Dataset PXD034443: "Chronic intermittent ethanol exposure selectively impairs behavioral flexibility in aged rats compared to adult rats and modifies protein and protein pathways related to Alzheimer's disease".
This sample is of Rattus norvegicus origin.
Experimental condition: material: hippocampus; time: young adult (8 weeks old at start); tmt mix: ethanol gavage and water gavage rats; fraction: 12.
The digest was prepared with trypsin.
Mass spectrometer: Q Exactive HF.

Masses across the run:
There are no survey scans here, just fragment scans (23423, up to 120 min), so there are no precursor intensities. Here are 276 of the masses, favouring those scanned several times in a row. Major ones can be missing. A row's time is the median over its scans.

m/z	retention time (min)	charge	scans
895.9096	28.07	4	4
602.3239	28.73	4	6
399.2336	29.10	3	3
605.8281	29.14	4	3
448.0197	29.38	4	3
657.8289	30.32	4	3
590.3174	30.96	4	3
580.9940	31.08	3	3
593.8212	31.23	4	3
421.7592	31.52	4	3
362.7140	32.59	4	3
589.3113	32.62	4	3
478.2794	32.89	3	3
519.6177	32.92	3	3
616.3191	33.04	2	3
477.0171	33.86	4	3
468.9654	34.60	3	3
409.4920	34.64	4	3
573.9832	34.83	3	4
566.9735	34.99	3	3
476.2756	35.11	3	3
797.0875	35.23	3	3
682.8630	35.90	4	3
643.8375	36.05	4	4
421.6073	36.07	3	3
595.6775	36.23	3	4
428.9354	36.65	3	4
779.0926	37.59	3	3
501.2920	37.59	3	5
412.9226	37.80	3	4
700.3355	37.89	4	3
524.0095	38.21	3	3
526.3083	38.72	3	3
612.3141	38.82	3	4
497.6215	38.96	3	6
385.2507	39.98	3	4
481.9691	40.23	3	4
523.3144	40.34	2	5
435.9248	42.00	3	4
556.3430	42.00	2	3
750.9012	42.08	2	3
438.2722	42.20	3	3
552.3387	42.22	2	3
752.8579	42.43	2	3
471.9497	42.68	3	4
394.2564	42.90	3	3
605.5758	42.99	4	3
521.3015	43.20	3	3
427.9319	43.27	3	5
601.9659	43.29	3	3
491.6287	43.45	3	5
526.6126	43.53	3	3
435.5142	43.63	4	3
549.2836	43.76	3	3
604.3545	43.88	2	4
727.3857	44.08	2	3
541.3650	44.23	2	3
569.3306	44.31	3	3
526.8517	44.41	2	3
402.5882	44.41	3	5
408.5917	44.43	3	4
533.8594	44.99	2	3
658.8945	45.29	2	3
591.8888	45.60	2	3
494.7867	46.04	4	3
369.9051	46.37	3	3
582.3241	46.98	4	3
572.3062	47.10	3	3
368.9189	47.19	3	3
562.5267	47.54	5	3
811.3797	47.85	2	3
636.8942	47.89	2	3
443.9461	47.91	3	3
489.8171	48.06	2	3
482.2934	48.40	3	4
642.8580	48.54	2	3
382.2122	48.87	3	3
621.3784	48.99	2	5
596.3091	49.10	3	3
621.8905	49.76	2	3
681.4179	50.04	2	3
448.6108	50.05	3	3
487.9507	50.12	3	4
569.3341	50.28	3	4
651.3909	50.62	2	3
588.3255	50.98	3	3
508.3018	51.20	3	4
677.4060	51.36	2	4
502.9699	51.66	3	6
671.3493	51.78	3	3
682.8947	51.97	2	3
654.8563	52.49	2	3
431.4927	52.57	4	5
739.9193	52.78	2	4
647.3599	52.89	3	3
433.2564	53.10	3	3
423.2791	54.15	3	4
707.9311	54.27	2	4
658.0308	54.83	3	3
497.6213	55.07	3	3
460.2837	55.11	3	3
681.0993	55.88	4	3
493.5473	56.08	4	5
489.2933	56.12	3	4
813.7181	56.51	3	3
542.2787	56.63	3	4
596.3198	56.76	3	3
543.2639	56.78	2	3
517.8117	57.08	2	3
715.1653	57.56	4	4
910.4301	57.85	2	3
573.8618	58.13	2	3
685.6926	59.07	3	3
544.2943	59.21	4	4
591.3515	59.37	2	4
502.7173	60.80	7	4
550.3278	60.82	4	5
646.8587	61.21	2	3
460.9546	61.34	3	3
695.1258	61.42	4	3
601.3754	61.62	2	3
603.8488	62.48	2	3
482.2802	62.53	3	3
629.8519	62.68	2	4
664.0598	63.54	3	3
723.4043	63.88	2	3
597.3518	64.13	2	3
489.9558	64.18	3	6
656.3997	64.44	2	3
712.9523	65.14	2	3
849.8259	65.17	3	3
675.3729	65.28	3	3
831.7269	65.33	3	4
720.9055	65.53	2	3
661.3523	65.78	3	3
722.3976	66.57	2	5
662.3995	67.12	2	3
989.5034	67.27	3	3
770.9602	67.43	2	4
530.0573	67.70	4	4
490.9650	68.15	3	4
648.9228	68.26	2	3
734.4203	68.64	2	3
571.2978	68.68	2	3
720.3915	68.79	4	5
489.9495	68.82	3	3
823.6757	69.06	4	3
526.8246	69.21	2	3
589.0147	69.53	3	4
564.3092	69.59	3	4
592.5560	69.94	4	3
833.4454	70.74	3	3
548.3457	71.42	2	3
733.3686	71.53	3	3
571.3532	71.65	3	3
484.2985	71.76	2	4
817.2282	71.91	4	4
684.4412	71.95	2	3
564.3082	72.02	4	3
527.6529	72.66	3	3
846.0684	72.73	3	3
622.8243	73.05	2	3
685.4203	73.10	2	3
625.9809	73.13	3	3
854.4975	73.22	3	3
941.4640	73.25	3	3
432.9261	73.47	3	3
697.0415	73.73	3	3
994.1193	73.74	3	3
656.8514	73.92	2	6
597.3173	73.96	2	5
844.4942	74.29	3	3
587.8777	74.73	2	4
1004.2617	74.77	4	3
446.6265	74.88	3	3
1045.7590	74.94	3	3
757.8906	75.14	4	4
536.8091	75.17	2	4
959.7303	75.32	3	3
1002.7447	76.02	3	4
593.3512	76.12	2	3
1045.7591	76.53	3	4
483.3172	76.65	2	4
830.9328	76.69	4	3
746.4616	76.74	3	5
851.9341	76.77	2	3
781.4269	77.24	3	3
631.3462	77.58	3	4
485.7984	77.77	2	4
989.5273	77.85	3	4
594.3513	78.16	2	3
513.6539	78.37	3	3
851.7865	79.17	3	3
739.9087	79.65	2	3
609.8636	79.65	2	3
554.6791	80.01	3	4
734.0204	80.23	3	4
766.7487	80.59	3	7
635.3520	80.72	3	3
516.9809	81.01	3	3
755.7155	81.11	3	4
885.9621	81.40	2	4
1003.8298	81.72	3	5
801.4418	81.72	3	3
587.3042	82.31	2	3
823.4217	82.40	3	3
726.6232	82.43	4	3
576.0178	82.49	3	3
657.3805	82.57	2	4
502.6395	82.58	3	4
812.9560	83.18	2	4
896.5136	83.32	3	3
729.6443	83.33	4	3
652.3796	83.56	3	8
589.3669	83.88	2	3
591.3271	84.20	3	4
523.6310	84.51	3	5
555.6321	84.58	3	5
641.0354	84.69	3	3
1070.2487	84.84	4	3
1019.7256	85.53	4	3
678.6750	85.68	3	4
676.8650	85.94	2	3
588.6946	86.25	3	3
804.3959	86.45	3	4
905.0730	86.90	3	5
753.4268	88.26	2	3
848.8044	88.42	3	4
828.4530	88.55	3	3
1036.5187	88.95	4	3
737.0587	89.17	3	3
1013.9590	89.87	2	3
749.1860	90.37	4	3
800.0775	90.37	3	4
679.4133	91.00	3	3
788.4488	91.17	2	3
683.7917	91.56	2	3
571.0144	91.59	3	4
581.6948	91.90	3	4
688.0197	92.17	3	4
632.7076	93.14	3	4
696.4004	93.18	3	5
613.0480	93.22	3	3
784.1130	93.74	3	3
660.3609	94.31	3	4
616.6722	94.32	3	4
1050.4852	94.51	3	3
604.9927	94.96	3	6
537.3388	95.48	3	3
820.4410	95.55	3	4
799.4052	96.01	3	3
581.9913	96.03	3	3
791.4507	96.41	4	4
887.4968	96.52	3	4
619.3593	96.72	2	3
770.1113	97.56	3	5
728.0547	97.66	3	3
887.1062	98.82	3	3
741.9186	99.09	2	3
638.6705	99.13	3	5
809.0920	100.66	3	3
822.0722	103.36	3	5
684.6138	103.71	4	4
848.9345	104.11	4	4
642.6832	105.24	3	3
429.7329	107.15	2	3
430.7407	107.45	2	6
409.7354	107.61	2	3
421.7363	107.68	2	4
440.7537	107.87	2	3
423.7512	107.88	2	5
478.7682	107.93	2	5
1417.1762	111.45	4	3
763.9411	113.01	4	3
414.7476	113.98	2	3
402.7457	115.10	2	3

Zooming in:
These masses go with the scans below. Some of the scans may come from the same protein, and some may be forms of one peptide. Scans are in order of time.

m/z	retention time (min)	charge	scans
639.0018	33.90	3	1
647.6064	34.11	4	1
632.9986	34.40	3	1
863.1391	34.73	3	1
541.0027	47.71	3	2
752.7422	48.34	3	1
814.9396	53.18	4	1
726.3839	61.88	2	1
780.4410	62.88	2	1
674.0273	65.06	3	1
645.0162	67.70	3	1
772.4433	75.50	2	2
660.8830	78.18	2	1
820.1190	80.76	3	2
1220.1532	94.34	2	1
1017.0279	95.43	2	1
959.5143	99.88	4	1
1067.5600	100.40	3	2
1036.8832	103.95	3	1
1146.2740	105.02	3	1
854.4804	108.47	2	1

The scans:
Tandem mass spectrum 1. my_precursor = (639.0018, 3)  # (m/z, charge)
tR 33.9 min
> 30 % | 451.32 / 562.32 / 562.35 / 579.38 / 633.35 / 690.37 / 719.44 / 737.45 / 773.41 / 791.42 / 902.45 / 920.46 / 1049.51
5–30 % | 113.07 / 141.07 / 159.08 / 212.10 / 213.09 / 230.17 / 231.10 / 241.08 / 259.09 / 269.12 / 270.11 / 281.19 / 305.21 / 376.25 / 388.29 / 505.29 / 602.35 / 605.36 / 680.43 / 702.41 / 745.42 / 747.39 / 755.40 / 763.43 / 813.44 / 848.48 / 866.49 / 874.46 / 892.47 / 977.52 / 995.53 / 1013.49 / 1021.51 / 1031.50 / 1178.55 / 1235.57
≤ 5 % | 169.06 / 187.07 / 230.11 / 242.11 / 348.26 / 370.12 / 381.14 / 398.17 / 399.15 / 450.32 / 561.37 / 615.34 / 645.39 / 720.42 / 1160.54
Peak annotations: 141.07 -> int(GT-H2O), 159.08 -> int(GT), 169.06 -> int(EG-H2O), 187.07 -> int(EG), 212.10 -> int(TQ-H2O), 213.09 -> int(TE-H2O), 230.11 -> int(TQ), 231.10 -> int(TE), 241.08 -> int(EE-H2O), 259.09 -> int(EE), 305.21 -> tag ion, 348.26 -> a1+, 376.25 -> b1+, 451.32 -> y1+, 505.29 -> b2+, 561.37 -> y2-H2O+, 562.32 -> b3+, 562.35 -> y2-NH3+, 579.38 -> y2+, 605.36 -> a4+, 615.34 -> b4-H2O+, 633.35 -> b4+, 680.43 -> y3+, 690.37 -> b5+, 719.44 -> y4-H2O+, 720.42 -> y4-NH3+, 737.45 -> y4+, 763.43 -> a6+, 773.41 -> b6-H2O+, 791.42 -> b6+, 848.48 -> y5-H2O+, 866.49 -> y5+, 892.47 -> a7+, 902.45 -> b7-H2O+, 920.46 -> b7+, 977.52 -> y6-H2O+, 995.53 -> y6+, 1021.51 -> a8+, 1031.50 -> b8-H2O+, 1049.51 -> b8+, 1160.54 -> b9-H2O+, 1178.55 -> b9+, 1235.57 -> b10+
Best hit: (+304.21)-AEGAGTEEEGTQK(+304.21) (very high, 99%)

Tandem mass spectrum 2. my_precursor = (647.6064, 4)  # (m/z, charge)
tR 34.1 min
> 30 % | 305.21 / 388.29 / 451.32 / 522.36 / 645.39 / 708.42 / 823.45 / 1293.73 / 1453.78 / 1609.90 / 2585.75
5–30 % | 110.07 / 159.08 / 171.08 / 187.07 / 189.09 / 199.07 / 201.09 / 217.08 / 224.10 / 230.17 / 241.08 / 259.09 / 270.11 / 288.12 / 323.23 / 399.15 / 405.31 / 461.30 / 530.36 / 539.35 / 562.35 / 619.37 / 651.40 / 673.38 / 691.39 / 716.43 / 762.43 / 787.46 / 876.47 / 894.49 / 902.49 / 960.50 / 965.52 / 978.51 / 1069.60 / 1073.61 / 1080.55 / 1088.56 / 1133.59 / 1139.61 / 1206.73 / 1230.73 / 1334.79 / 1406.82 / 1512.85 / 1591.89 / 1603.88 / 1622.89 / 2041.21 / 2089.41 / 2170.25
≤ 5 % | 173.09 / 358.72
Peak annotations: 189.09 -> a2+, 199.07 -> b2-H2O+, 217.08 -> b2+, 270.11 -> b3-H2O+, 288.12 -> b3+, 305.21 -> tag ion, 399.15 -> b4-H2O+, 451.32 -> y1+, 522.36 -> y2+, 619.37 -> int(K(+304.21)DA), 645.39 -> int(PK(+304.21)D), 651.40 -> y3+, 691.39 -> y4-NH3+, 708.42 -> y4+, 716.43 -> int(PK(+304.21)DA), 762.43 -> int(AEEK(+304.21)), 787.46 -> int(PK(+304.21)DAA), 823.45 -> y5+, 876.47 -> y6-H2O+, 894.49 -> y6+, 902.49 -> int(PK(+304.21)DAAD), 960.50 -> b6-H2O+, 965.52 -> y7+, 978.51 -> b6+, 1080.55 -> y8+, 1512.85 -> y9+, 1591.89 -> y10-H2O+, 1609.90 -> y10+, 1622.89 -> b9+
Best hit: ESAEEK(+304.21)PK(+304.21)DAADGEAK(+304.21) (very high, 99%)

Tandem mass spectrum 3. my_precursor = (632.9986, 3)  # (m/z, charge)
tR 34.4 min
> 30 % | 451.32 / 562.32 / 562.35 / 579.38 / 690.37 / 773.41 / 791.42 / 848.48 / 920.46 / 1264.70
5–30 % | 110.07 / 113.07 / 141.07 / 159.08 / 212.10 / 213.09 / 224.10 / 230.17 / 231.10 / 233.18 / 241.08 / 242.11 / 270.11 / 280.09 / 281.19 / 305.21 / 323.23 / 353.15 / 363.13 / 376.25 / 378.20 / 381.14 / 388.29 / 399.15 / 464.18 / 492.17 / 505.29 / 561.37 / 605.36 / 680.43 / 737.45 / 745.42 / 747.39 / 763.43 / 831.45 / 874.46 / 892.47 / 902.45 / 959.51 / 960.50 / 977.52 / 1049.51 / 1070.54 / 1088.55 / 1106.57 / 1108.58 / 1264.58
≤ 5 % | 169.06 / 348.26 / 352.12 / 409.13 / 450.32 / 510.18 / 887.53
Against scan 1, the neutral mass is about 18.01 Da lighter. The peaks in common include that scan's b5+, b6+, b7+, b8+, y1+, y2+, y3+ and y4+. Shifted by that mass: that scan's y5+ to 848.48, y6+ to 977.52.
Peak annotations: 141.07 -> int(E(-18.01)G-CO), 159.08 -> int(GT), 169.06 -> int(E(-18.01)G), 213.09 -> int(EE(-18.01)-CO), 231.10 -> int(TE), 241.08 -> int(EE(-18.01)), 270.11 -> int(E(-18.01)GT), 305.21 -> tag ion, 348.26 -> a1+, 376.25 -> b1+, 399.15 -> int(EE(-18.01)GT), 451.32 -> y1+, 505.29 -> b2+, 561.37 -> y2-H2O+, 562.32 -> b3+, 562.35 -> y2-NH3+, 579.38 -> y2+, 680.43 -> y3+, 690.37 -> b5+, 737.45 -> y4+, 763.43 -> a6+, 773.41 -> b6-H2O+, 791.42 -> b6+, 831.45 -> y5-NH3+, 848.48 -> y5+, 892.47 -> a7+, 902.45 -> b7-H2O+, 920.46 -> b7+, 959.51 -> y6-H2O+, 960.50 -> y6-NH3+, 977.52 -> y6+, 1049.51 -> b8+, 1088.55 -> y7-H2O+, 1106.57 -> y7+
Best hit: (+304.21)-AEGAGTEEE(-18.01)GTQK(+304.21) (high, 90%)

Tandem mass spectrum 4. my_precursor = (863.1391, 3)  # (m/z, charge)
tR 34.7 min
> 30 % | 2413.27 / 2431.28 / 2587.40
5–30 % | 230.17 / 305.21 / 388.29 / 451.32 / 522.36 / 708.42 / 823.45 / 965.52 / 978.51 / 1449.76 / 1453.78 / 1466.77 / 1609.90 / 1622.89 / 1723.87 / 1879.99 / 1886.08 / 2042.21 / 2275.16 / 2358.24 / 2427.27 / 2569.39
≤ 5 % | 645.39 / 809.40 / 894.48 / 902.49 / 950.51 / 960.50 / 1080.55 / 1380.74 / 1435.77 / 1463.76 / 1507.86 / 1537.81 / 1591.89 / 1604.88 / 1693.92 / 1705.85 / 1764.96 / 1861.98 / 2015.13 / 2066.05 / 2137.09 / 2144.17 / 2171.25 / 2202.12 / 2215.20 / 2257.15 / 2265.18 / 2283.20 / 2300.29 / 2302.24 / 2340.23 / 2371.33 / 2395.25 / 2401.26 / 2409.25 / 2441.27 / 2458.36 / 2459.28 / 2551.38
Same neutral mass as scan 2, in a different charge state. Recurring here: that scan's y1+, y2+, y4+, y5+, y6+, y7+, y8+ and y10+.
Peak annotations: 305.21 -> tag ion, 451.32 -> y1+, 522.36 -> y2+, 645.39 -> int(PK(+304.21)D), 708.42 -> y4+, 823.45 -> y5+, 894.48 -> y6+, 902.49 -> int(PK(+304.21)DAAD), 950.51 -> a6+, 960.50 -> b6-H2O+, 965.52 -> y7+, 978.51 -> b6+, 1080.55 -> y8+, 1507.86 -> b8+, 1591.89 -> y10-H2O+, 1604.88 -> b9-H2O+, 1609.90 -> y10+, 1622.89 -> b9+, 1693.92 -> b10+, 1764.96 -> b11+, 1861.98 -> b12-H2O+, 1879.99 -> b12+, 2042.21 -> y11+, 2066.05 -> b14+, 2137.09 -> b15+, 2171.25 -> y12+, 2300.29 -> y13+, 2371.33 -> y14+, 2458.36 -> y15+, 2587.40 -> prec+
Best hit: ESAEEK(+304.21)PK(+304.21)DAADGEAK(+304.21) (very high, 99%)

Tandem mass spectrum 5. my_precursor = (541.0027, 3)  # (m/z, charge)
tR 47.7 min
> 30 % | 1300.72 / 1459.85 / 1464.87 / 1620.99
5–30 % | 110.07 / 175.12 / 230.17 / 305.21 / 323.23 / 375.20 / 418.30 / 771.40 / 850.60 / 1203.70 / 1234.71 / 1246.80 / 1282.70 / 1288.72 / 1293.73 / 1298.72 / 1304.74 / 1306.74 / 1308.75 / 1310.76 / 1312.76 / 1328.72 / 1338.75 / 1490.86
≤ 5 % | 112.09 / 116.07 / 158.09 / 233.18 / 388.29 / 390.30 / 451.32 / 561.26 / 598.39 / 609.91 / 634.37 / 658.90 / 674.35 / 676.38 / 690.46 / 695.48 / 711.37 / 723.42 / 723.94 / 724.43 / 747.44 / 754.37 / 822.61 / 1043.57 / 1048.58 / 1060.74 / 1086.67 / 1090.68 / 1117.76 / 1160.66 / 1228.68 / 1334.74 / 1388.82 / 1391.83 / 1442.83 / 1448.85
Peak annotations: 112.09 -> Imm-R-NH3, 158.09 -> y1-NH3+, 175.12 -> y1+, 305.21 -> tag ion, 375.20 -> y3+, 390.30 -> a1+, 418.30 -> b1+, 561.26 -> y5+, 674.35 -> y6+, 723.94 -> b8++, 754.37 -> y7-NH3+, 771.40 -> y7+, 822.61 -> a2+, 850.60 -> b2+, 1060.74 -> b4+, 1117.76 -> b5+, 1203.70 -> y8+, 1246.80 -> b6+, 1620.99 -> prec+
Best hit: (+304.21)-LK(+304.21)PLGEAER (very high, 99%)

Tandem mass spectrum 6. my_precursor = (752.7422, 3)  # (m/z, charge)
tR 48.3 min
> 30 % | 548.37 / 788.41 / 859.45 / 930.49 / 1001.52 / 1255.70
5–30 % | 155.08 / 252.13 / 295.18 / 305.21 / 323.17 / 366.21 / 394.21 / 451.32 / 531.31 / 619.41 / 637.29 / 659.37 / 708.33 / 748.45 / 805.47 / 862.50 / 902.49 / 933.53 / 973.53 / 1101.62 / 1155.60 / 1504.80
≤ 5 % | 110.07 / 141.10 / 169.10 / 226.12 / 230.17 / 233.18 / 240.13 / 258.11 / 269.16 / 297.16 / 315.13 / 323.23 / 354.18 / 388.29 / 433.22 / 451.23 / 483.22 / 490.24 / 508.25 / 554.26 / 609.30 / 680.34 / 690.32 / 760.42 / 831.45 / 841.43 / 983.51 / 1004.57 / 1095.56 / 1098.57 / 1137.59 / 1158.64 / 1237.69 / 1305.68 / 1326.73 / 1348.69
Peak annotations: 141.10 -> int(AP-CO), 155.08 -> int(PG), 169.10 -> int(AP), 226.12 -> int(APG), 240.13 -> int(AAP), 252.13 -> int(PGP), 258.11 -> int(EQ), 297.16 -> int(AAPG), 305.21 -> tag ion, 315.13 -> int(AGGE), 323.17 -> int(APGP), 354.18 -> int(PAAGG), 366.21 -> y4-NH3++, 394.21 -> int(PGPAA), 451.23 -> int(PGPAAG), 451.32 -> y1+, 483.22 -> int(PAAGGE), 531.31 -> b2+, 548.37 -> y2+, 619.41 -> y3+, 659.37 -> b3+, 748.45 -> y4+, 760.42 -> a4+, 788.41 -> b4+, 805.47 -> y5+, 831.45 -> a5+, 841.43 -> b5-H2O+, 859.45 -> b5+, 862.50 -> y6+, 902.49 -> a6+, 930.49 -> b6+, 933.53 -> y7+, 973.53 -> a7+, 983.51 -> b7-H2O+, 1001.52 -> b7+, 1004.57 -> y8+, 1098.57 -> b8+, 1101.62 -> y9+, 1137.59 -> b9-H2O+, 1155.60 -> b9+, 1158.64 -> y10+, 1237.69 -> y11-H2O+, 1255.70 -> y11+, 1305.68 -> b11-H2O+, 1326.73 -> y12+
Best hit: (+304.21)-PEQEAAAPGPAAGGEAPK(+304.21) (very high, 99%)

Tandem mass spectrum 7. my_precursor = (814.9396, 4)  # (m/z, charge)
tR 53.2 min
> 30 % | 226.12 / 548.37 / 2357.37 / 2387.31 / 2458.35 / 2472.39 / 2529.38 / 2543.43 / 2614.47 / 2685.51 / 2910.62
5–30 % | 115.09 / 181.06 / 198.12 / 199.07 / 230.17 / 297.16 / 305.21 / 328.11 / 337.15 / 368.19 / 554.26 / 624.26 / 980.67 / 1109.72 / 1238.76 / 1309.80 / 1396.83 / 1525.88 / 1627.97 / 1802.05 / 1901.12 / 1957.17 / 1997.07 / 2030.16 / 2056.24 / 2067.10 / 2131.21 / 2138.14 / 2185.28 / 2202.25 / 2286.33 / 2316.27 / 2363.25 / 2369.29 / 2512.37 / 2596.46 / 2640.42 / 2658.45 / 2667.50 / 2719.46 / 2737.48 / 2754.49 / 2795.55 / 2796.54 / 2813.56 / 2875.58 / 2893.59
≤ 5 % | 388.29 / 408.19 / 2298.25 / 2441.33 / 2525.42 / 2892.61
Peak annotations: 199.07 -> b2-H2O+, 305.21 -> tag ion, 328.11 -> b3-H2O+, 548.37 -> y2+, 624.26 -> b6-H2O+, 980.67 -> y3+, 1109.72 -> y4+, 1238.76 -> y5+, 1309.80 -> y6+, 1396.83 -> y7+, 1525.88 -> y8+, 2796.54 -> y18-H2O+, 2893.59 -> y19-H2O+
Best hit: ESEPQAAADATEVK(+304.21)ESAEEK(+304.21)PK(+304.21) (high, 90%)

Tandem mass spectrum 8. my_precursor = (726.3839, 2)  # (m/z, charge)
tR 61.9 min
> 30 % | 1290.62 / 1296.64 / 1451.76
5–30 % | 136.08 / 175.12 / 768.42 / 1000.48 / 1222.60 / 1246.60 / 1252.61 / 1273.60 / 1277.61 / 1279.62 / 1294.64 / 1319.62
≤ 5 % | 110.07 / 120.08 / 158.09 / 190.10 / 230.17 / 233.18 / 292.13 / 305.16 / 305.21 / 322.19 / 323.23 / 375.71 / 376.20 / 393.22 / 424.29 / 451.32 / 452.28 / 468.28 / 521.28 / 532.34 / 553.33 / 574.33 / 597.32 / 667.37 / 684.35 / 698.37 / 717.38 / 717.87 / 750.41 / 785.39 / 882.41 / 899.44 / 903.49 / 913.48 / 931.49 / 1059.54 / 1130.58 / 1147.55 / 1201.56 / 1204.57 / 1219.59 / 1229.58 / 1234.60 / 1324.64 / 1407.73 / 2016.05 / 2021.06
Peak annotations: 120.08 -> Imm-F, 136.08 -> Imm-Y, 158.09 -> y1-NH3+, 175.12 -> y1+, 305.16 -> y2-NH3+, 305.21 -> tag ion, 322.19 -> y2+, 376.20 -> y3-NH3+, 393.22 -> y3+, 424.29 -> a1+, 452.28 -> b1+, 521.28 -> y4+, 553.33 -> b2+, 667.37 -> b3+, 684.35 -> y5+, 717.38 -> prec-H2O++, 717.87 -> prec-NH3++, 750.41 -> b4-H2O+, 768.42 -> b4+, 785.39 -> y6+, 882.41 -> y7-NH3+, 899.44 -> y7+, 903.49 -> a5+, 913.48 -> b5-H2O+, 931.49 -> b5+, 1000.48 -> y8+, 1059.54 -> b6+, 1130.58 -> b7+, 1451.76 -> prec+
Best hit: (+304.21)-FTNTYQAFR (very high, 99%)

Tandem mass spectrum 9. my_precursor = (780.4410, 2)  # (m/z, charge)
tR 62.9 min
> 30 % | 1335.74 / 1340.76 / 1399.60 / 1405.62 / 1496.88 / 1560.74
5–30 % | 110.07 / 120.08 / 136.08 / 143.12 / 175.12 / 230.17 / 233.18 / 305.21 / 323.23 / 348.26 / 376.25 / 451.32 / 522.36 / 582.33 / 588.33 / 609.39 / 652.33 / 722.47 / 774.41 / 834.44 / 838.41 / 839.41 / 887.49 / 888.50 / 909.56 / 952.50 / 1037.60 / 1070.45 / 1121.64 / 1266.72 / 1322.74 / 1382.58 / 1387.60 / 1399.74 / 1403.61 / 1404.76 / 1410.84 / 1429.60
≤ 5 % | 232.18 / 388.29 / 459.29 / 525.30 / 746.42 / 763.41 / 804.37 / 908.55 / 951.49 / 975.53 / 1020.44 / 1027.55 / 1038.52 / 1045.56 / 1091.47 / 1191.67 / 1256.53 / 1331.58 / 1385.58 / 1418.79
Peak annotations: 305.21 -> tag ion, 348.26 -> a1+, 376.25 -> b1+, 451.32 -> y1+, 459.29 -> b2-CH4SO+, 522.36 -> y2+, 588.33 -> b3-CH4SO+, 609.39 -> y3+, 652.33 -> b3+, 722.47 -> y4+, 774.41 -> b4-CH4SO+, 838.41 -> b4+, 839.41 -> b4+ isotope, 887.49 -> b5-CH4SO+, 888.50 -> b5-CH4SO+ isotope, 908.55 -> y5+, 951.49 -> b5+, 1037.60 -> y6+, 1038.52 -> b6+, 1045.56 -> b7-CH4SO+
Best hit: (+304.21)-AM(+15.99)EWISAK(+304.21) (high, 90%)

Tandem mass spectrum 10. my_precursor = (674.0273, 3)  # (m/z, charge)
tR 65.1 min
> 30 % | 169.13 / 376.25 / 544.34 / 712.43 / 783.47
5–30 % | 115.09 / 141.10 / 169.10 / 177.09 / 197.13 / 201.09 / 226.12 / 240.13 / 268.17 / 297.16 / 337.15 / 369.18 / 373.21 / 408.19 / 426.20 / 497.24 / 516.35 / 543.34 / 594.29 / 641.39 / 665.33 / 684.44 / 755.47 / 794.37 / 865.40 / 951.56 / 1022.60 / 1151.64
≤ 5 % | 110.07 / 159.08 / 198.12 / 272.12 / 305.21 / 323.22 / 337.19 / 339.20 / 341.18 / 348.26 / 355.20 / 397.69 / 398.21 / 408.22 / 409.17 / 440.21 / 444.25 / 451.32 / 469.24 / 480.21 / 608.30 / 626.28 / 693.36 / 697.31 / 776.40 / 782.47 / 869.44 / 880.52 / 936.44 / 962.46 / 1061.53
Peak annotations: 141.10 -> int(PA-CO), 159.08 -> y2-H2O+, 169.10 -> int(PA), 169.13 -> int(PV-CO), 177.09 -> y2+, 197.13 -> int(PV), 198.12 -> int(PQ-CO), 201.09 -> int(AE), 226.12 -> int(PQ), 240.13 -> int(APA), 268.17 -> int(APV), 272.12 -> int(AAE), 297.16 -> int(PQA), 305.21 -> tag ion, 337.19 -> int(PAPA), 339.20 -> int(APVA), 348.26 -> a1+, 355.20 -> y4-H2O+, 369.18 -> int(PAAE), 373.21 -> y4+, 376.25 -> b1+, 408.22 -> int(PAPAA), 426.20 -> int(AEPQ), 444.25 -> y5+, 497.24 -> int(PQAEA), 516.35 -> a3+, 544.34 -> b3+, 594.29 -> int(PAAEPQ), 641.39 -> b4+, 684.44 -> a5+, 712.43 -> b5+, 755.47 -> a6+, 783.47 -> b6+, 869.44 -> y9+, 880.52 -> b7+, 951.56 -> b8+, 1022.60 -> b9+, 1151.64 -> b10+
Best hit: (+304.21)-APAPAAPAAEPQAEAPVAS (very high, 99%)

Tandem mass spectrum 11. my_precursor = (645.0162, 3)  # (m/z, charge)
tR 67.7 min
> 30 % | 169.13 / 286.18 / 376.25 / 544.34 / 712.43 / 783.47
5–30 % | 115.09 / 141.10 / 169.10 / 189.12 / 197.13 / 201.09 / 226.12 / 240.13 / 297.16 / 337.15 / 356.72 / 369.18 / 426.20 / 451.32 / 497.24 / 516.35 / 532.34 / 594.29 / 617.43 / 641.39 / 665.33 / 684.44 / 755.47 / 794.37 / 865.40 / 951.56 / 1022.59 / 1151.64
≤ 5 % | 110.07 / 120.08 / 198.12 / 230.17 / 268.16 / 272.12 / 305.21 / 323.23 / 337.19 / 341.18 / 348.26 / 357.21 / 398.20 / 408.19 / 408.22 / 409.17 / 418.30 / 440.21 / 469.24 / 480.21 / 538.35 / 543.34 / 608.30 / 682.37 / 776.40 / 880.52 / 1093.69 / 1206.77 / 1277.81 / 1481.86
Compared with scan 10, the neutral mass is about 87.03 Da lighter. Recurring here: scan 10's b3+, b4+, b5+, b6+, b7+, b8+, b9+ and b10+. Shifted by that mass: scan 10's y4+ to 286.18 (y3+ here), y5+ to 357.21 (y4+ here).
Peak annotations: 141.10 -> int(PA-CO), 169.10 -> int(PA), 169.13 -> int(PV-CO), 189.12 -> y2+, 197.13 -> int(PV), 198.12 -> int(PQ-CO), 201.09 -> int(AE), 226.12 -> int(PQ), 240.13 -> int(APA), 268.16 -> y3-H2O+, 272.12 -> int(AAE), 286.18 -> y3+, 297.16 -> int(PQA), 305.21 -> tag ion, 337.19 -> int(PAPA), 348.26 -> a1+, 357.21 -> y4+, 369.18 -> int(PAAE), 376.25 -> b1+, 408.22 -> int(PAPAA), 426.20 -> int(AEPQ), 497.24 -> int(PQAEA), 516.35 -> a3+, 544.34 -> b3+, 594.29 -> int(PAAEPQ), 641.39 -> b4+, 684.44 -> a5+, 712.43 -> b5+, 755.47 -> a6+, 783.47 -> b6+, 880.52 -> b7+, 951.56 -> b8+, 1022.59 -> b9+, 1151.64 -> b10+
Best hit: (+304.21)-APAPAAPAAEPQAEAPVA (very high, 99%)

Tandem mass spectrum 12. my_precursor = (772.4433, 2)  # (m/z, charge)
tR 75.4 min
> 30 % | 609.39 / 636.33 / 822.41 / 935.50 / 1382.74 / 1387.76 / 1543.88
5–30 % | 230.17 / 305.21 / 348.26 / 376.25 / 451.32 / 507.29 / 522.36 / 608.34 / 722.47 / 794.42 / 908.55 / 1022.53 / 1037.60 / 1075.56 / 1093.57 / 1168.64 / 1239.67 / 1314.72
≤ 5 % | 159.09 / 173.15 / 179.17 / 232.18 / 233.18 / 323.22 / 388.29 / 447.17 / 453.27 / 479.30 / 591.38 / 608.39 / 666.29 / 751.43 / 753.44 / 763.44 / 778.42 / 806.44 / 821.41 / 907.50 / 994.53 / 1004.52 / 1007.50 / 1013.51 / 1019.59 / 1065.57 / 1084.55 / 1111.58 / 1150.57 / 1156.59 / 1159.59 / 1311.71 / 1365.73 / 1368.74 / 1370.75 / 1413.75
Relative to scan 9, this peptide measures about 16.00 Da lighter. Recurring here: scan 9's b1+, y1+, y2+, y3+, y4+, y5+ and y6+. Shifted by that mass: that scan's b3+ to 636.33, b4+ to 822.41, b5+ to 935.50, b6+ to 1022.53.
Peak annotations: 159.09 -> Imm-W, 305.21 -> tag ion, 348.26 -> a1+, 376.25 -> b1+, 447.17 -> int(MEW), 451.32 -> y1+, 479.30 -> a2+, 507.29 -> b2+, 522.36 -> y2+, 591.38 -> y3-H2O+, 608.34 -> a3+, 609.39 -> y3+, 636.33 -> b3+, 722.47 -> y4+, 763.44 -> prec-H2O++, 794.42 -> a4+, 822.41 -> b4+, 907.50 -> a5+, 908.55 -> y5+, 935.50 -> b5+, 994.53 -> a6+, 1004.52 -> b6-H2O+, 1019.59 -> y6-H2O+, 1022.53 -> b6+, 1037.60 -> y6+, 1065.57 -> a7+, 1075.56 -> b7-H2O+, 1093.57 -> b7+, 1168.64 -> y7+, 1543.88 -> prec+
Best hit: (+304.21)-AMEWISAK(+304.21) (very high, 99%)

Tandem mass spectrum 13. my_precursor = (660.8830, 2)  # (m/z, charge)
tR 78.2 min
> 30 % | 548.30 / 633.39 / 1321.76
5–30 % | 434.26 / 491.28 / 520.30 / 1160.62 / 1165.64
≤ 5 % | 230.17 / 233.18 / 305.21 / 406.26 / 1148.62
Peak annotations: 305.21 -> tag ion
Best hit: (+304.21)-WSLEVLNR (low, 60%); else anything else (low, 40%)

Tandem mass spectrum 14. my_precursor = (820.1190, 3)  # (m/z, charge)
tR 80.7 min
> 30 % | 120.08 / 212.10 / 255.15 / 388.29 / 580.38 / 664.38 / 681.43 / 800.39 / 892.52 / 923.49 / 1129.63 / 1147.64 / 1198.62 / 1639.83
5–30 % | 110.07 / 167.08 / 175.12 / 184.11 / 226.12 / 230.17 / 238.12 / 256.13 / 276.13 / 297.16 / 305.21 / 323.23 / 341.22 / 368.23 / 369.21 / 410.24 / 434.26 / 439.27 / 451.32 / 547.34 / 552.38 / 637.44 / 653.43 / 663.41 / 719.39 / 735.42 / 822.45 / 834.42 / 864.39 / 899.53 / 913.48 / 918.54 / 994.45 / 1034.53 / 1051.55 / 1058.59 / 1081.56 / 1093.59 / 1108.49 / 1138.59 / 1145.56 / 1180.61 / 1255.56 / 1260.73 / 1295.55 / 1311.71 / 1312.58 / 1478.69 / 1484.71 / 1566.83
Peak annotations: 110.07 -> Imm-H, 120.08 -> Imm-F, 184.11 -> int(PN-CO), 212.10 -> int(PN), 226.12 -> int(PQ), 238.12 -> int(PSA-H2O), 255.15 -> y2+, 256.13 -> int(PSA), 276.13 -> int(FQ), 297.16 -> int(APQ), 305.21 -> tag ion, 341.22 -> b3++, 368.23 -> y3+, 369.21 -> int(PSAI), 410.24 -> int(PQAL), 439.27 -> y4+, 552.38 -> a2+, 580.38 -> b2+, 653.43 -> a3+, 663.41 -> b3-H2O+, 664.38 -> y6+, 681.43 -> b3+, 735.42 -> y7+, 822.45 -> y8+, 892.52 -> b5+, 923.49 -> y9+, 1034.53 -> y10-NH3+, 1051.55 -> y10+, 1058.59 -> b7-H2O+, 1129.63 -> b8-H2O+, 1147.64 -> b8+, 1180.61 -> y11-H2O+, 1198.62 -> y11+, 1260.73 -> b9+, 1311.71 -> y12+, 1566.83 -> y15+
Best hit: K(+304.21)FTPNPSAIFQTSAPQALHV (high, 95%)

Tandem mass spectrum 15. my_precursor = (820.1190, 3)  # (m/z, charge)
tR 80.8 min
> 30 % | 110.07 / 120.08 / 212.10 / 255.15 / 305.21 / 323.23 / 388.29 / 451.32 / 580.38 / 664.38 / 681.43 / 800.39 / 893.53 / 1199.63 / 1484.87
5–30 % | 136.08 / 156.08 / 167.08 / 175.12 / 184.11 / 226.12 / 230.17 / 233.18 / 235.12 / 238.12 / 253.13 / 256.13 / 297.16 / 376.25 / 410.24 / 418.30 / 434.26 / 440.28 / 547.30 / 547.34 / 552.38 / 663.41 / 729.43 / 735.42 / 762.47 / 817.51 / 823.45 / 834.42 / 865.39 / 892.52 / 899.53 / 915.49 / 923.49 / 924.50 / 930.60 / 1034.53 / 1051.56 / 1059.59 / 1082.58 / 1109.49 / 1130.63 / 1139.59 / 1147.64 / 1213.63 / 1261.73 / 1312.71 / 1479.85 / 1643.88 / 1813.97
Same precursor as scan 14 and at about the same time. The peaks in common include scan 14's b3+, b5+, b8+, y2+, y6+, y7+, y9+ and y10+.
Peak annotations: 110.07 -> Imm-H, 120.08 -> Imm-F, 238.12 -> int(PSA-H2O), 255.15 -> y2+, 256.13 -> int(PSA), 297.16 -> int(APQ), 305.21 -> tag ion, 410.24 -> int(PQAL), 547.30 -> int(PQALH), 552.38 -> a2+, 580.38 -> b2+, 664.38 -> y6+, 681.43 -> b3+, 735.42 -> y7+, 892.52 -> b5+, 923.49 -> y9+, 1034.53 -> y10-NH3+, 1051.56 -> y10+, 1147.64 -> b8+
Best hit: K(+304.21)FTPNPSAIFQTSAPQALHV (moderate, 80%); else (+304.21)-KFTPNPSAIFQTSAPQALHV (very low, 10%)
The site of the modification is ambiguous.

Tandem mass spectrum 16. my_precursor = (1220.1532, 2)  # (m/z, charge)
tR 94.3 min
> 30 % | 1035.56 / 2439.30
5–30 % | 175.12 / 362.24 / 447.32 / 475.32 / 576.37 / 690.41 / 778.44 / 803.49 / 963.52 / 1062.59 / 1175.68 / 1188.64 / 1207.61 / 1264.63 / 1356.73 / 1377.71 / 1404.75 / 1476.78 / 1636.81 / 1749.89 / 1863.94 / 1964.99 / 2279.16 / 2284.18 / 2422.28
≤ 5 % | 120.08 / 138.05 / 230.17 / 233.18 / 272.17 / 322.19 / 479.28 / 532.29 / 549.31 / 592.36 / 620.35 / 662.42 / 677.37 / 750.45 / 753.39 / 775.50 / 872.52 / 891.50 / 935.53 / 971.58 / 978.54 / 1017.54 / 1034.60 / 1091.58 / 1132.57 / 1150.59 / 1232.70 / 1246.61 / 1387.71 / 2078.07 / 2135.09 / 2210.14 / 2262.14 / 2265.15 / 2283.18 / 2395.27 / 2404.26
Peak annotations: 120.08 -> Imm-F, 175.12 -> y1+, 322.19 -> y2+, 362.24 -> b1+, 447.32 -> a2+, 475.32 -> b2+, 532.29 -> y4-NH3+, 549.31 -> y4+, 576.37 -> b3+, 620.35 -> y5+, 662.42 -> a4+, 677.37 -> y6+, 690.41 -> b4+, 775.50 -> a5+, 803.49 -> b5+, 891.50 -> y8+, 935.53 -> a6+, 963.52 -> b6+, 978.54 -> y9+, 1017.54 -> y10-H2O+, 1034.60 -> a7+, 1035.56 -> y10+, 1062.59 -> b7+, 1132.57 -> y11-H2O+, 1150.59 -> y11+, 1175.68 -> b8+, 1207.61 -> y12+, 1232.70 -> b9+, 1246.61 -> y13-H2O+, 1264.63 -> y13+, 1377.71 -> y14+, 1387.71 -> b11-NH3+, 1404.75 -> b11+, 1476.78 -> y15+, 1636.81 -> y16+, 1749.89 -> y17+, 1863.94 -> y18+, 1964.99 -> y19+, 2078.07 -> y20+, 2439.30 -> prec+
Best hit: (+304.21)-GITNLC(+57.02)VIGGDGSLTGANLFR (moderate, 65%); else (+304.21)-GITNLC(+57.02)VIGGDGSLTGANIFR (very low, 30%)
These differ only by I and L, which have the same mass.

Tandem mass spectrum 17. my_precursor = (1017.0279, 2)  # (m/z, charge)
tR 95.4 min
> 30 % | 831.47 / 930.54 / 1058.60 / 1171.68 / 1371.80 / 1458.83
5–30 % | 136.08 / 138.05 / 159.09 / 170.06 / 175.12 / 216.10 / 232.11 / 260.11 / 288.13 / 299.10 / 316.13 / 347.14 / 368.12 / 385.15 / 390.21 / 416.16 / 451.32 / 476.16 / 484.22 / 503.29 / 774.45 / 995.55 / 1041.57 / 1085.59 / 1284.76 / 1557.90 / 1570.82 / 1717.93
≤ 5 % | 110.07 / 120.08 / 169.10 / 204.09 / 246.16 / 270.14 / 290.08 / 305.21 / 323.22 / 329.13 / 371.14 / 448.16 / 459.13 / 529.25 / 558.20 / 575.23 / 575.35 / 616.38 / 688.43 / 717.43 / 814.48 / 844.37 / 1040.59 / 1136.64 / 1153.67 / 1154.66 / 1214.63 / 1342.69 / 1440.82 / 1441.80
Peak annotations: 159.09 -> Imm-W, 175.12 -> y1+, 232.11 -> int(C(+57.02)V-CO), 246.16 -> y2+, 260.11 -> int(C(+57.02)V), 288.13 -> a2+, 290.08 -> int(EC(+57.02)), 316.13 -> b2+, 329.13 -> int(C(+57.02)VS-H2O), 347.14 -> int(C(+57.02)VS), 390.21 -> y4+, 448.16 -> a3+, 476.16 -> b3+, 503.29 -> y5+, 575.23 -> b4+, 616.38 -> y6+, 717.43 -> y7+, 774.45 -> y8+, 831.47 -> y9+, 844.37 -> b7-H2O+, 930.54 -> y10+, 1040.59 -> y11-H2O+, 1041.57 -> y11-NH3+, 1058.60 -> y11+, 1153.67 -> y12-H2O+, 1154.66 -> y12-NH3+, 1171.68 -> y12+, 1284.76 -> y13+, 1371.80 -> y14+, 1440.82 -> y15-H2O+, 1441.80 -> y15-NH3+, 1458.83 -> y15+, 1557.90 -> y16+, 1717.93 -> y17+
Best hit: WEC(+57.02)VSSILQVGGTIIGSAR (very high, 99%)

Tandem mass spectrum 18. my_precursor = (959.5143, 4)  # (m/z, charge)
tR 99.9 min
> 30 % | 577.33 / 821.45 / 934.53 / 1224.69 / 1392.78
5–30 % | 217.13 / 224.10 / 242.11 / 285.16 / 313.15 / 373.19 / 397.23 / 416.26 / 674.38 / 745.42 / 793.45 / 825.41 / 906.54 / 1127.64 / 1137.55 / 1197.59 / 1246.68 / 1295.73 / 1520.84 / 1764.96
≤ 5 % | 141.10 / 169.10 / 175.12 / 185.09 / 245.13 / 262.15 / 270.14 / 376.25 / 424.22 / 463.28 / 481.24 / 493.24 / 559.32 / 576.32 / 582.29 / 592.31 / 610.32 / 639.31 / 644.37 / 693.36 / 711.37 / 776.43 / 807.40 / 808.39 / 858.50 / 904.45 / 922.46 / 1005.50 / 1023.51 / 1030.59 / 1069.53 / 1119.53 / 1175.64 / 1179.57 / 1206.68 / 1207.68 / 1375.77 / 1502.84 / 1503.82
Peak annotations: 141.10 -> int(AP-CO), 169.10 -> int(AP), 175.12 -> y1+, 185.09 -> int(PS), 217.13 -> int(PF-CO), 224.10 -> int(PSG-H2O), 242.11 -> int(PSG), 245.13 -> int(PF), 270.14 -> int(PAT), 313.15 -> int(TNP), 373.19 -> int(PFQ), 376.25 -> b1+, 416.26 -> y3+, 424.22 -> int(PATGP), 463.28 -> b2+, 481.24 -> int(PSGAPA), 559.32 -> b3-H2O+, 577.33 -> b3+, 644.37 -> y5+, 674.38 -> b4+, 745.42 -> y6+, 793.45 -> a5+, 821.45 -> b5+, 858.50 -> y7+, 906.54 -> a6+, 934.53 -> b6+, 1030.59 -> y9+, 1127.64 -> y10+, 1175.64 -> b9+, 1206.68 -> y11-H2O+, 1207.68 -> y11-NH3+, 1224.69 -> y11+, 1246.68 -> b10+, 1295.73 -> y12+, 1375.77 -> y13-NH3+, 1392.78 -> y13+, 1502.84 -> y14-H2O+, 1503.82 -> y14-NH3+, 1520.84 -> y14+, 1764.96 -> y16+
Best hit: (+304.21)-ASNPFLPSGAPATGPSVTNPFQPAPPATLTLN(+0.98)QLR (high, 95%)

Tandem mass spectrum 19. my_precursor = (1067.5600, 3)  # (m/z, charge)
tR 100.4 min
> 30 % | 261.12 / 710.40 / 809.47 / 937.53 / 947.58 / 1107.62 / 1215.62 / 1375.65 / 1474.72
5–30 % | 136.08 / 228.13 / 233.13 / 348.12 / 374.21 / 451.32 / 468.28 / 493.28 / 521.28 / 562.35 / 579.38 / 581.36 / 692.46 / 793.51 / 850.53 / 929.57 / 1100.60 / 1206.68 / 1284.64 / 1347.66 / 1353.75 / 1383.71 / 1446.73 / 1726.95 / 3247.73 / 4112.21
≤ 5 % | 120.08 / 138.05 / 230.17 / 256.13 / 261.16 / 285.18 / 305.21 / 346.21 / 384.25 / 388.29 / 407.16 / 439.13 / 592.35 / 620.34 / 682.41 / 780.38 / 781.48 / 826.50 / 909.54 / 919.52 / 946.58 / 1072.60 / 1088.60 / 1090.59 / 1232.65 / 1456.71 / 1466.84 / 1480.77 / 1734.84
Peak annotations: 120.08 -> Imm-F, 136.08 -> Imm-Y, 228.13 -> int(VQ), 233.13 -> int(PY-CO), 256.13 -> int(PGT), 261.12 -> int(PY), 261.16 -> int(IF), 305.21 -> tag ion, 374.21 -> int(PYI), 407.16 -> int(QYD), 439.13 -> int(YDC(+57.02)), 451.32 -> y1+, 468.28 -> b1+, 521.28 -> int(PYIF), 562.35 -> y2-NH3+, 579.38 -> y2+, 581.36 -> b2+, 620.34 -> int(PYIFV), 682.41 -> a3+, 692.46 -> y3+, 710.40 -> b3+, 780.38 -> int(PYIFVC(+57.02)), 781.48 -> a4+, 793.51 -> y4+, 809.47 -> b4+, 850.53 -> y5+, 909.54 -> a5+, 919.52 -> b5-H2O+, 929.57 -> y6-H2O+, 937.53 -> b5+, 947.58 -> y6+, 1072.60 -> a6+, 1090.59 -> y7-NH3+, 1100.60 -> b6+, 1107.62 -> y7+, 1206.68 -> y8+, 1215.62 -> b7+, 1347.66 -> a8+, 1353.75 -> y9+, 1375.65 -> b8+, 1446.73 -> a9+, 1456.71 -> b9-H2O+, 1466.84 -> y10+, 1474.72 -> b9+, 1726.95 -> y12+, 1734.84 -> b11+
Best hit: (+304.21)-YLEVQYDC(+57.02)VPYIFVC(+57.02)PGTLQK(+304.21) (very high, 99%)

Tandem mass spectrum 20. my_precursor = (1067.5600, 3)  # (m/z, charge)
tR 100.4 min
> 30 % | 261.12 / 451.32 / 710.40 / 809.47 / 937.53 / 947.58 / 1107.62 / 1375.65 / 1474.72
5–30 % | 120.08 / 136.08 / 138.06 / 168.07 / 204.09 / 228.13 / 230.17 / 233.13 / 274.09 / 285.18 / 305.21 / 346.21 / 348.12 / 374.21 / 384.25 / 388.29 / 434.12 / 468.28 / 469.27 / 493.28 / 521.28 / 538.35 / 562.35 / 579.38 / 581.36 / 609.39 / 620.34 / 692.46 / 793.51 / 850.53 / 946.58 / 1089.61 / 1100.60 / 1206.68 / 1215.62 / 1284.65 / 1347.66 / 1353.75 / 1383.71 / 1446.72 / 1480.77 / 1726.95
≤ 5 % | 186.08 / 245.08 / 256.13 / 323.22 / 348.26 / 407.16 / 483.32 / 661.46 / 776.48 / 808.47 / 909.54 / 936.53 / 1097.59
The same precursor as scan 19 and at about the same time. Recurring here: that scan's y3+, y4+, y5+, y6+, y7+, y8+, y9+ and y12+.
Peak annotations: 120.08 -> Imm-F, 136.08 -> Imm-Y, 228.13 -> int(VQ), 233.13 -> int(PY-CO), 256.13 -> int(PGT), 261.12 -> int(PY), 305.21 -> tag ion, 374.21 -> int(PYI), 407.16 -> int(QYD), 451.32 -> y1+, 468.28 -> b1+, 521.28 -> int(PYIF), 562.35 -> y2-NH3+, 579.38 -> y2+, 581.36 -> b2+, 620.34 -> int(PYIFV), 692.46 -> y3+, 710.40 -> b3+, 776.48 -> y4-NH3+, 793.51 -> y4+, 809.47 -> b4+, 850.53 -> y5+, 909.54 -> a5+, 937.53 -> b5+, 947.58 -> y6+, 1089.61 -> y7-H2O+, 1100.60 -> b6+, 1107.62 -> y7+, 1206.68 -> y8+, 1215.62 -> b7+, 1347.66 -> a8+, 1353.75 -> y9+, 1375.65 -> b8+, 1446.72 -> a9+, 1474.72 -> b9+, 1726.95 -> y12+
Best hit: (+304.21)-YLEVQYDC(+57.02)VPYIFVC(+57.02)PGTLQK(+304.21) (very high, 99%)

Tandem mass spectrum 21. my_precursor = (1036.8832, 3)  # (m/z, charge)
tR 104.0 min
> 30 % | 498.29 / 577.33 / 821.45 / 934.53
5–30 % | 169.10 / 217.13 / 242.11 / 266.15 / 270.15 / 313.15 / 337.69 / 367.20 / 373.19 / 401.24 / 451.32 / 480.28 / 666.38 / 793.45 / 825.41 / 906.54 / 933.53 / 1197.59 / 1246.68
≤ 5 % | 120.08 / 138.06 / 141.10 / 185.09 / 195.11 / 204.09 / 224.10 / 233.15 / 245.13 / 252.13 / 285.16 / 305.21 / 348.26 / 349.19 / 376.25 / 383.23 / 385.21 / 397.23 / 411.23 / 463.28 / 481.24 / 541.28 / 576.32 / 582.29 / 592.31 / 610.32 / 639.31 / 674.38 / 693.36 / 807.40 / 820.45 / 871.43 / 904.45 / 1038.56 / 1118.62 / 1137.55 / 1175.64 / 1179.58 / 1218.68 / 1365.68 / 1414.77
Relative to scan 18, the neutral mass is about 726.40 Da lighter. The peaks in common include that scan's b1+, b2+, b3+, b4+, b5+, b6+, b9+ and b10+. Shifted by that mass: scan 18's y10+ to 401.24 (y4+ here), y11+ to 498.29 (y5+ here), y13+ to 666.38 (y7+ here), y16+ to 1038.56 (y10+ here).
Peak annotations: 120.08 -> Imm-F, 141.10 -> int(AP-CO), 169.10 -> int(AP), 185.09 -> int(PS), 195.11 -> int(PP), 217.13 -> int(PF-CO), 224.10 -> int(PSG-H2O), 233.15 -> y2+, 242.11 -> int(PSG), 245.13 -> int(PF), 252.13 -> int(PAT-H2O), 266.15 -> int(PAP), 270.15 -> int(PAT), 305.21 -> tag ion, 313.15 -> int(TNP), 348.26 -> a1+, 367.20 -> int(PPAT), 373.19 -> int(PFQ), 376.25 -> b1+, 383.23 -> y4-H2O+, 385.21 -> int(PSVT), 401.24 -> y4+, 463.28 -> b2+, 480.28 -> y5-H2O+, 481.24 -> int(PSGAPA), 498.29 -> y5+, 541.28 -> int(PFQPA), 577.33 -> b3+, 666.38 -> y7+, 674.38 -> b4+, 793.45 -> a5+, 821.45 -> b5+, 906.54 -> a6+, 934.53 -> b6+, 1038.56 -> y10+, 1118.62 -> b8+, 1175.64 -> b9+, 1218.68 -> a10+, 1246.68 -> b10+, 1414.77 -> b12+
Best hit: (+304.21)-ASNPFLPSGAPATGPSVTNPFQPAPPATL (very high, 99%)

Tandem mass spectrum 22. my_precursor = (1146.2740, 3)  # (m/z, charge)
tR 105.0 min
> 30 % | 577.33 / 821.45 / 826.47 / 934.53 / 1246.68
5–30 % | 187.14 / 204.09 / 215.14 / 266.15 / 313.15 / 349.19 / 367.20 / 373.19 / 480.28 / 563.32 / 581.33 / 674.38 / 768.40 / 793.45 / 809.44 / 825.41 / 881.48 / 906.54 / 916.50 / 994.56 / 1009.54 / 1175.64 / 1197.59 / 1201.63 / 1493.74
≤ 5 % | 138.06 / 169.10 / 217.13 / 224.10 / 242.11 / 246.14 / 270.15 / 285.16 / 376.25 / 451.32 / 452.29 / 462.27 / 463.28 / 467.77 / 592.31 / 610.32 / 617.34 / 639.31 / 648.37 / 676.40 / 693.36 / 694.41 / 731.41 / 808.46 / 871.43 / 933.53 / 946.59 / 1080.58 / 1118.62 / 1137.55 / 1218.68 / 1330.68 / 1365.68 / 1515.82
Compared with scan 21, the neutral mass is about 328.17 Da heavier. Recurring here: that scan's b2+, b3+, b4+, b5+, b6+, b8+, b9+ and b10+. Moved by the same mass: scan 21's y5+ to 826.47 (y8+ here), y7+ to 994.56 (y10+ here).
Peak annotations: 169.10 -> int(AP), 187.14 -> int(TL-CO), 215.14 -> int(TL), 224.10 -> int(PSG-H2O), 242.11 -> int(PSG), 246.14 -> y2+, 266.15 -> int(PAP), 270.15 -> int(PAT), 313.15 -> int(TNP), 367.20 -> int(PPAT), 373.19 -> int(PFQ), 376.25 -> b1+, 463.28 -> b2+, 480.28 -> int(PPATL), 577.33 -> b3+, 581.33 -> int(PPATLT), 674.38 -> b4+, 793.45 -> a5+, 808.46 -> y8-H2O+, 809.44 -> y8-NH3+, 821.45 -> b5+, 826.47 -> y8+, 906.54 -> a6+, 934.53 -> b6+, 994.56 -> y10+, 1118.62 -> b8+, 1175.64 -> b9+, 1218.68 -> a10+, 1246.68 -> b10+, 1515.82 -> b13+
Best hit: (+304.21)-ASNPFLPSGAPATGPSVTNPFQPAPPATLTLN (high, 90%)

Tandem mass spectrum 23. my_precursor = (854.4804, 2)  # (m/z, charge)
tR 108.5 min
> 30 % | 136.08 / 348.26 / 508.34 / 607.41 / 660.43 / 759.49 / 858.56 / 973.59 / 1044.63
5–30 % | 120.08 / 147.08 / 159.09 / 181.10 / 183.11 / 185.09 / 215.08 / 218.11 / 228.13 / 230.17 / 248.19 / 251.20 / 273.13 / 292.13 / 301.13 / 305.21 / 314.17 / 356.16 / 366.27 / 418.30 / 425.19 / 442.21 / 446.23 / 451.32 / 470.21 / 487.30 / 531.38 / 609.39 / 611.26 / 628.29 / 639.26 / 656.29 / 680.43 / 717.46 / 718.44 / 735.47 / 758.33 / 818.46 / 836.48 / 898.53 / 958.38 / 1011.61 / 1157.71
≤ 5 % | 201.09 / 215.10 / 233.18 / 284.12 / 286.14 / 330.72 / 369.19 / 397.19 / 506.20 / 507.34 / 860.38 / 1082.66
Peak annotations: 147.08 -> y1+, 201.09 -> y2-NH3+, 218.11 -> y2+, 286.14 -> int(VDA), 305.21 -> tag ion, 314.17 -> int(VVD), 418.30 -> b1+, 531.38 -> b2+, 660.43 -> b3+, 759.49 -> b4+, 858.56 -> b5+, 973.59 -> b6+, 1044.63 -> b7+, 1157.71 -> b8+
Best hit: (+304.21)-IIEVVDAIMTTAQ (very high, 99%)

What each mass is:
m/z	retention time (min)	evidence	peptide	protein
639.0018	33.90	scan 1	(+304.21)-AEGAGTEEEGTQK(+304.21)	Basp1
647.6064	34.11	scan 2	ESAEEK(+304.21)PK(+304.21)DAADGEAK(+304.21)	Basp1
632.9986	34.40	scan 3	(+304.21)-AEGAGTEEE(-18.01)GTQK(+304.21)	Basp1
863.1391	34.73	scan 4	ESAEEK(+304.21)PK(+304.21)DAADGEAK(+304.21)	Basp1
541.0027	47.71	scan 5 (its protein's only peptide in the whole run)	(+304.21)-LK(+304.21)PLGEAER	Nln (rests on one peptide)
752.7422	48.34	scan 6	(+304.21)-PEQEAAAPGPAAGGEAPK(+304.21)	Basp1
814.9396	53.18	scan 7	ESEPQAAADATEVK(+304.21)ESAEEK(+304.21)PK(+304.21)	Basp1
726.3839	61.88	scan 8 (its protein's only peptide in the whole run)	(+304.21)-FTNTYQAFR	Slc25a51 (rests on one peptide)
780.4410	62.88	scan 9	(+304.21)-AM(+15.99)EWISAK(+304.21)	Pfkp
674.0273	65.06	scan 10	(+304.21)-APAPAAPAAEPQAEAPVAS	Basp1
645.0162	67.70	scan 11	(+304.21)-APAPAAPAAEPQAEAPVA	Basp1
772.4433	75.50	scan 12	(+304.21)-AMEWISAK(+304.21)	Pfkp
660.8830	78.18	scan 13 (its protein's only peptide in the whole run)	(+304.21)-WSLEVLNR (uncertain)	Rabl3, if the peptide is right (rests on one peptide)
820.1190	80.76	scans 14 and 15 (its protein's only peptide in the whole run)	K(+304.21)FTPNPSAIFQTSAPQALHV	Map6d1 (rests on one peptide)
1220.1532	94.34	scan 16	(+304.21)-GITNLC(+57.02)VIGGDGSLTGANLFR (I or L uncertain)	Pfkp (or a close relative)
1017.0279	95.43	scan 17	WEC(+57.02)VSSILQVGGTIIGSAR	Pfkp
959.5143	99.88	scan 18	(+304.21)-ASNPFLPSGAPATGPSVTNPFQPAPPATLTLN(+0.98)QLR	Epn1
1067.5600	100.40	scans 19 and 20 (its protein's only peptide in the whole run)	(+304.21)-YLEVQYDC(+57.02)VPYIFVC(+57.02)PGTLQK(+304.21)	Adgrl1 (rests on one peptide)
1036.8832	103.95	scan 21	(+304.21)-ASNPFLPSGAPATGPSVTNPFQPAPPATL	Epn1
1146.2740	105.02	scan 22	(+304.21)-ASNPFLPSGAPATGPSVTNPFQPAPPATLTLN	Epn1
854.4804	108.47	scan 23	(+304.21)-IIEVVDAIMTTAQ	Pfkp

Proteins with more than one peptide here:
- Scans 1, 2, 3, 4, 6, 7, 10 and 11: 6 peptides of Brain acid soluble protein 1 (Basp1, Q05175). These scans cover residues 26-68, 105-122 and 193-211 of its 220 residues.
- Scans 9, 12, 16, 17 and 23: 4 peptides of ATP-dependent 6-phosphofructokinase, platelet type (Pfkp, P47860). These scans cover residues 79-97, 118-138, 194-206 and 693-700 of its 788 residues. 1 of the peptides could also come from a close relative.
- Scans 18, 21 and 22: 3 peptides of Epsin-1 (Epn1, O88339). These scans cover residues 499-533 of its 575 residues.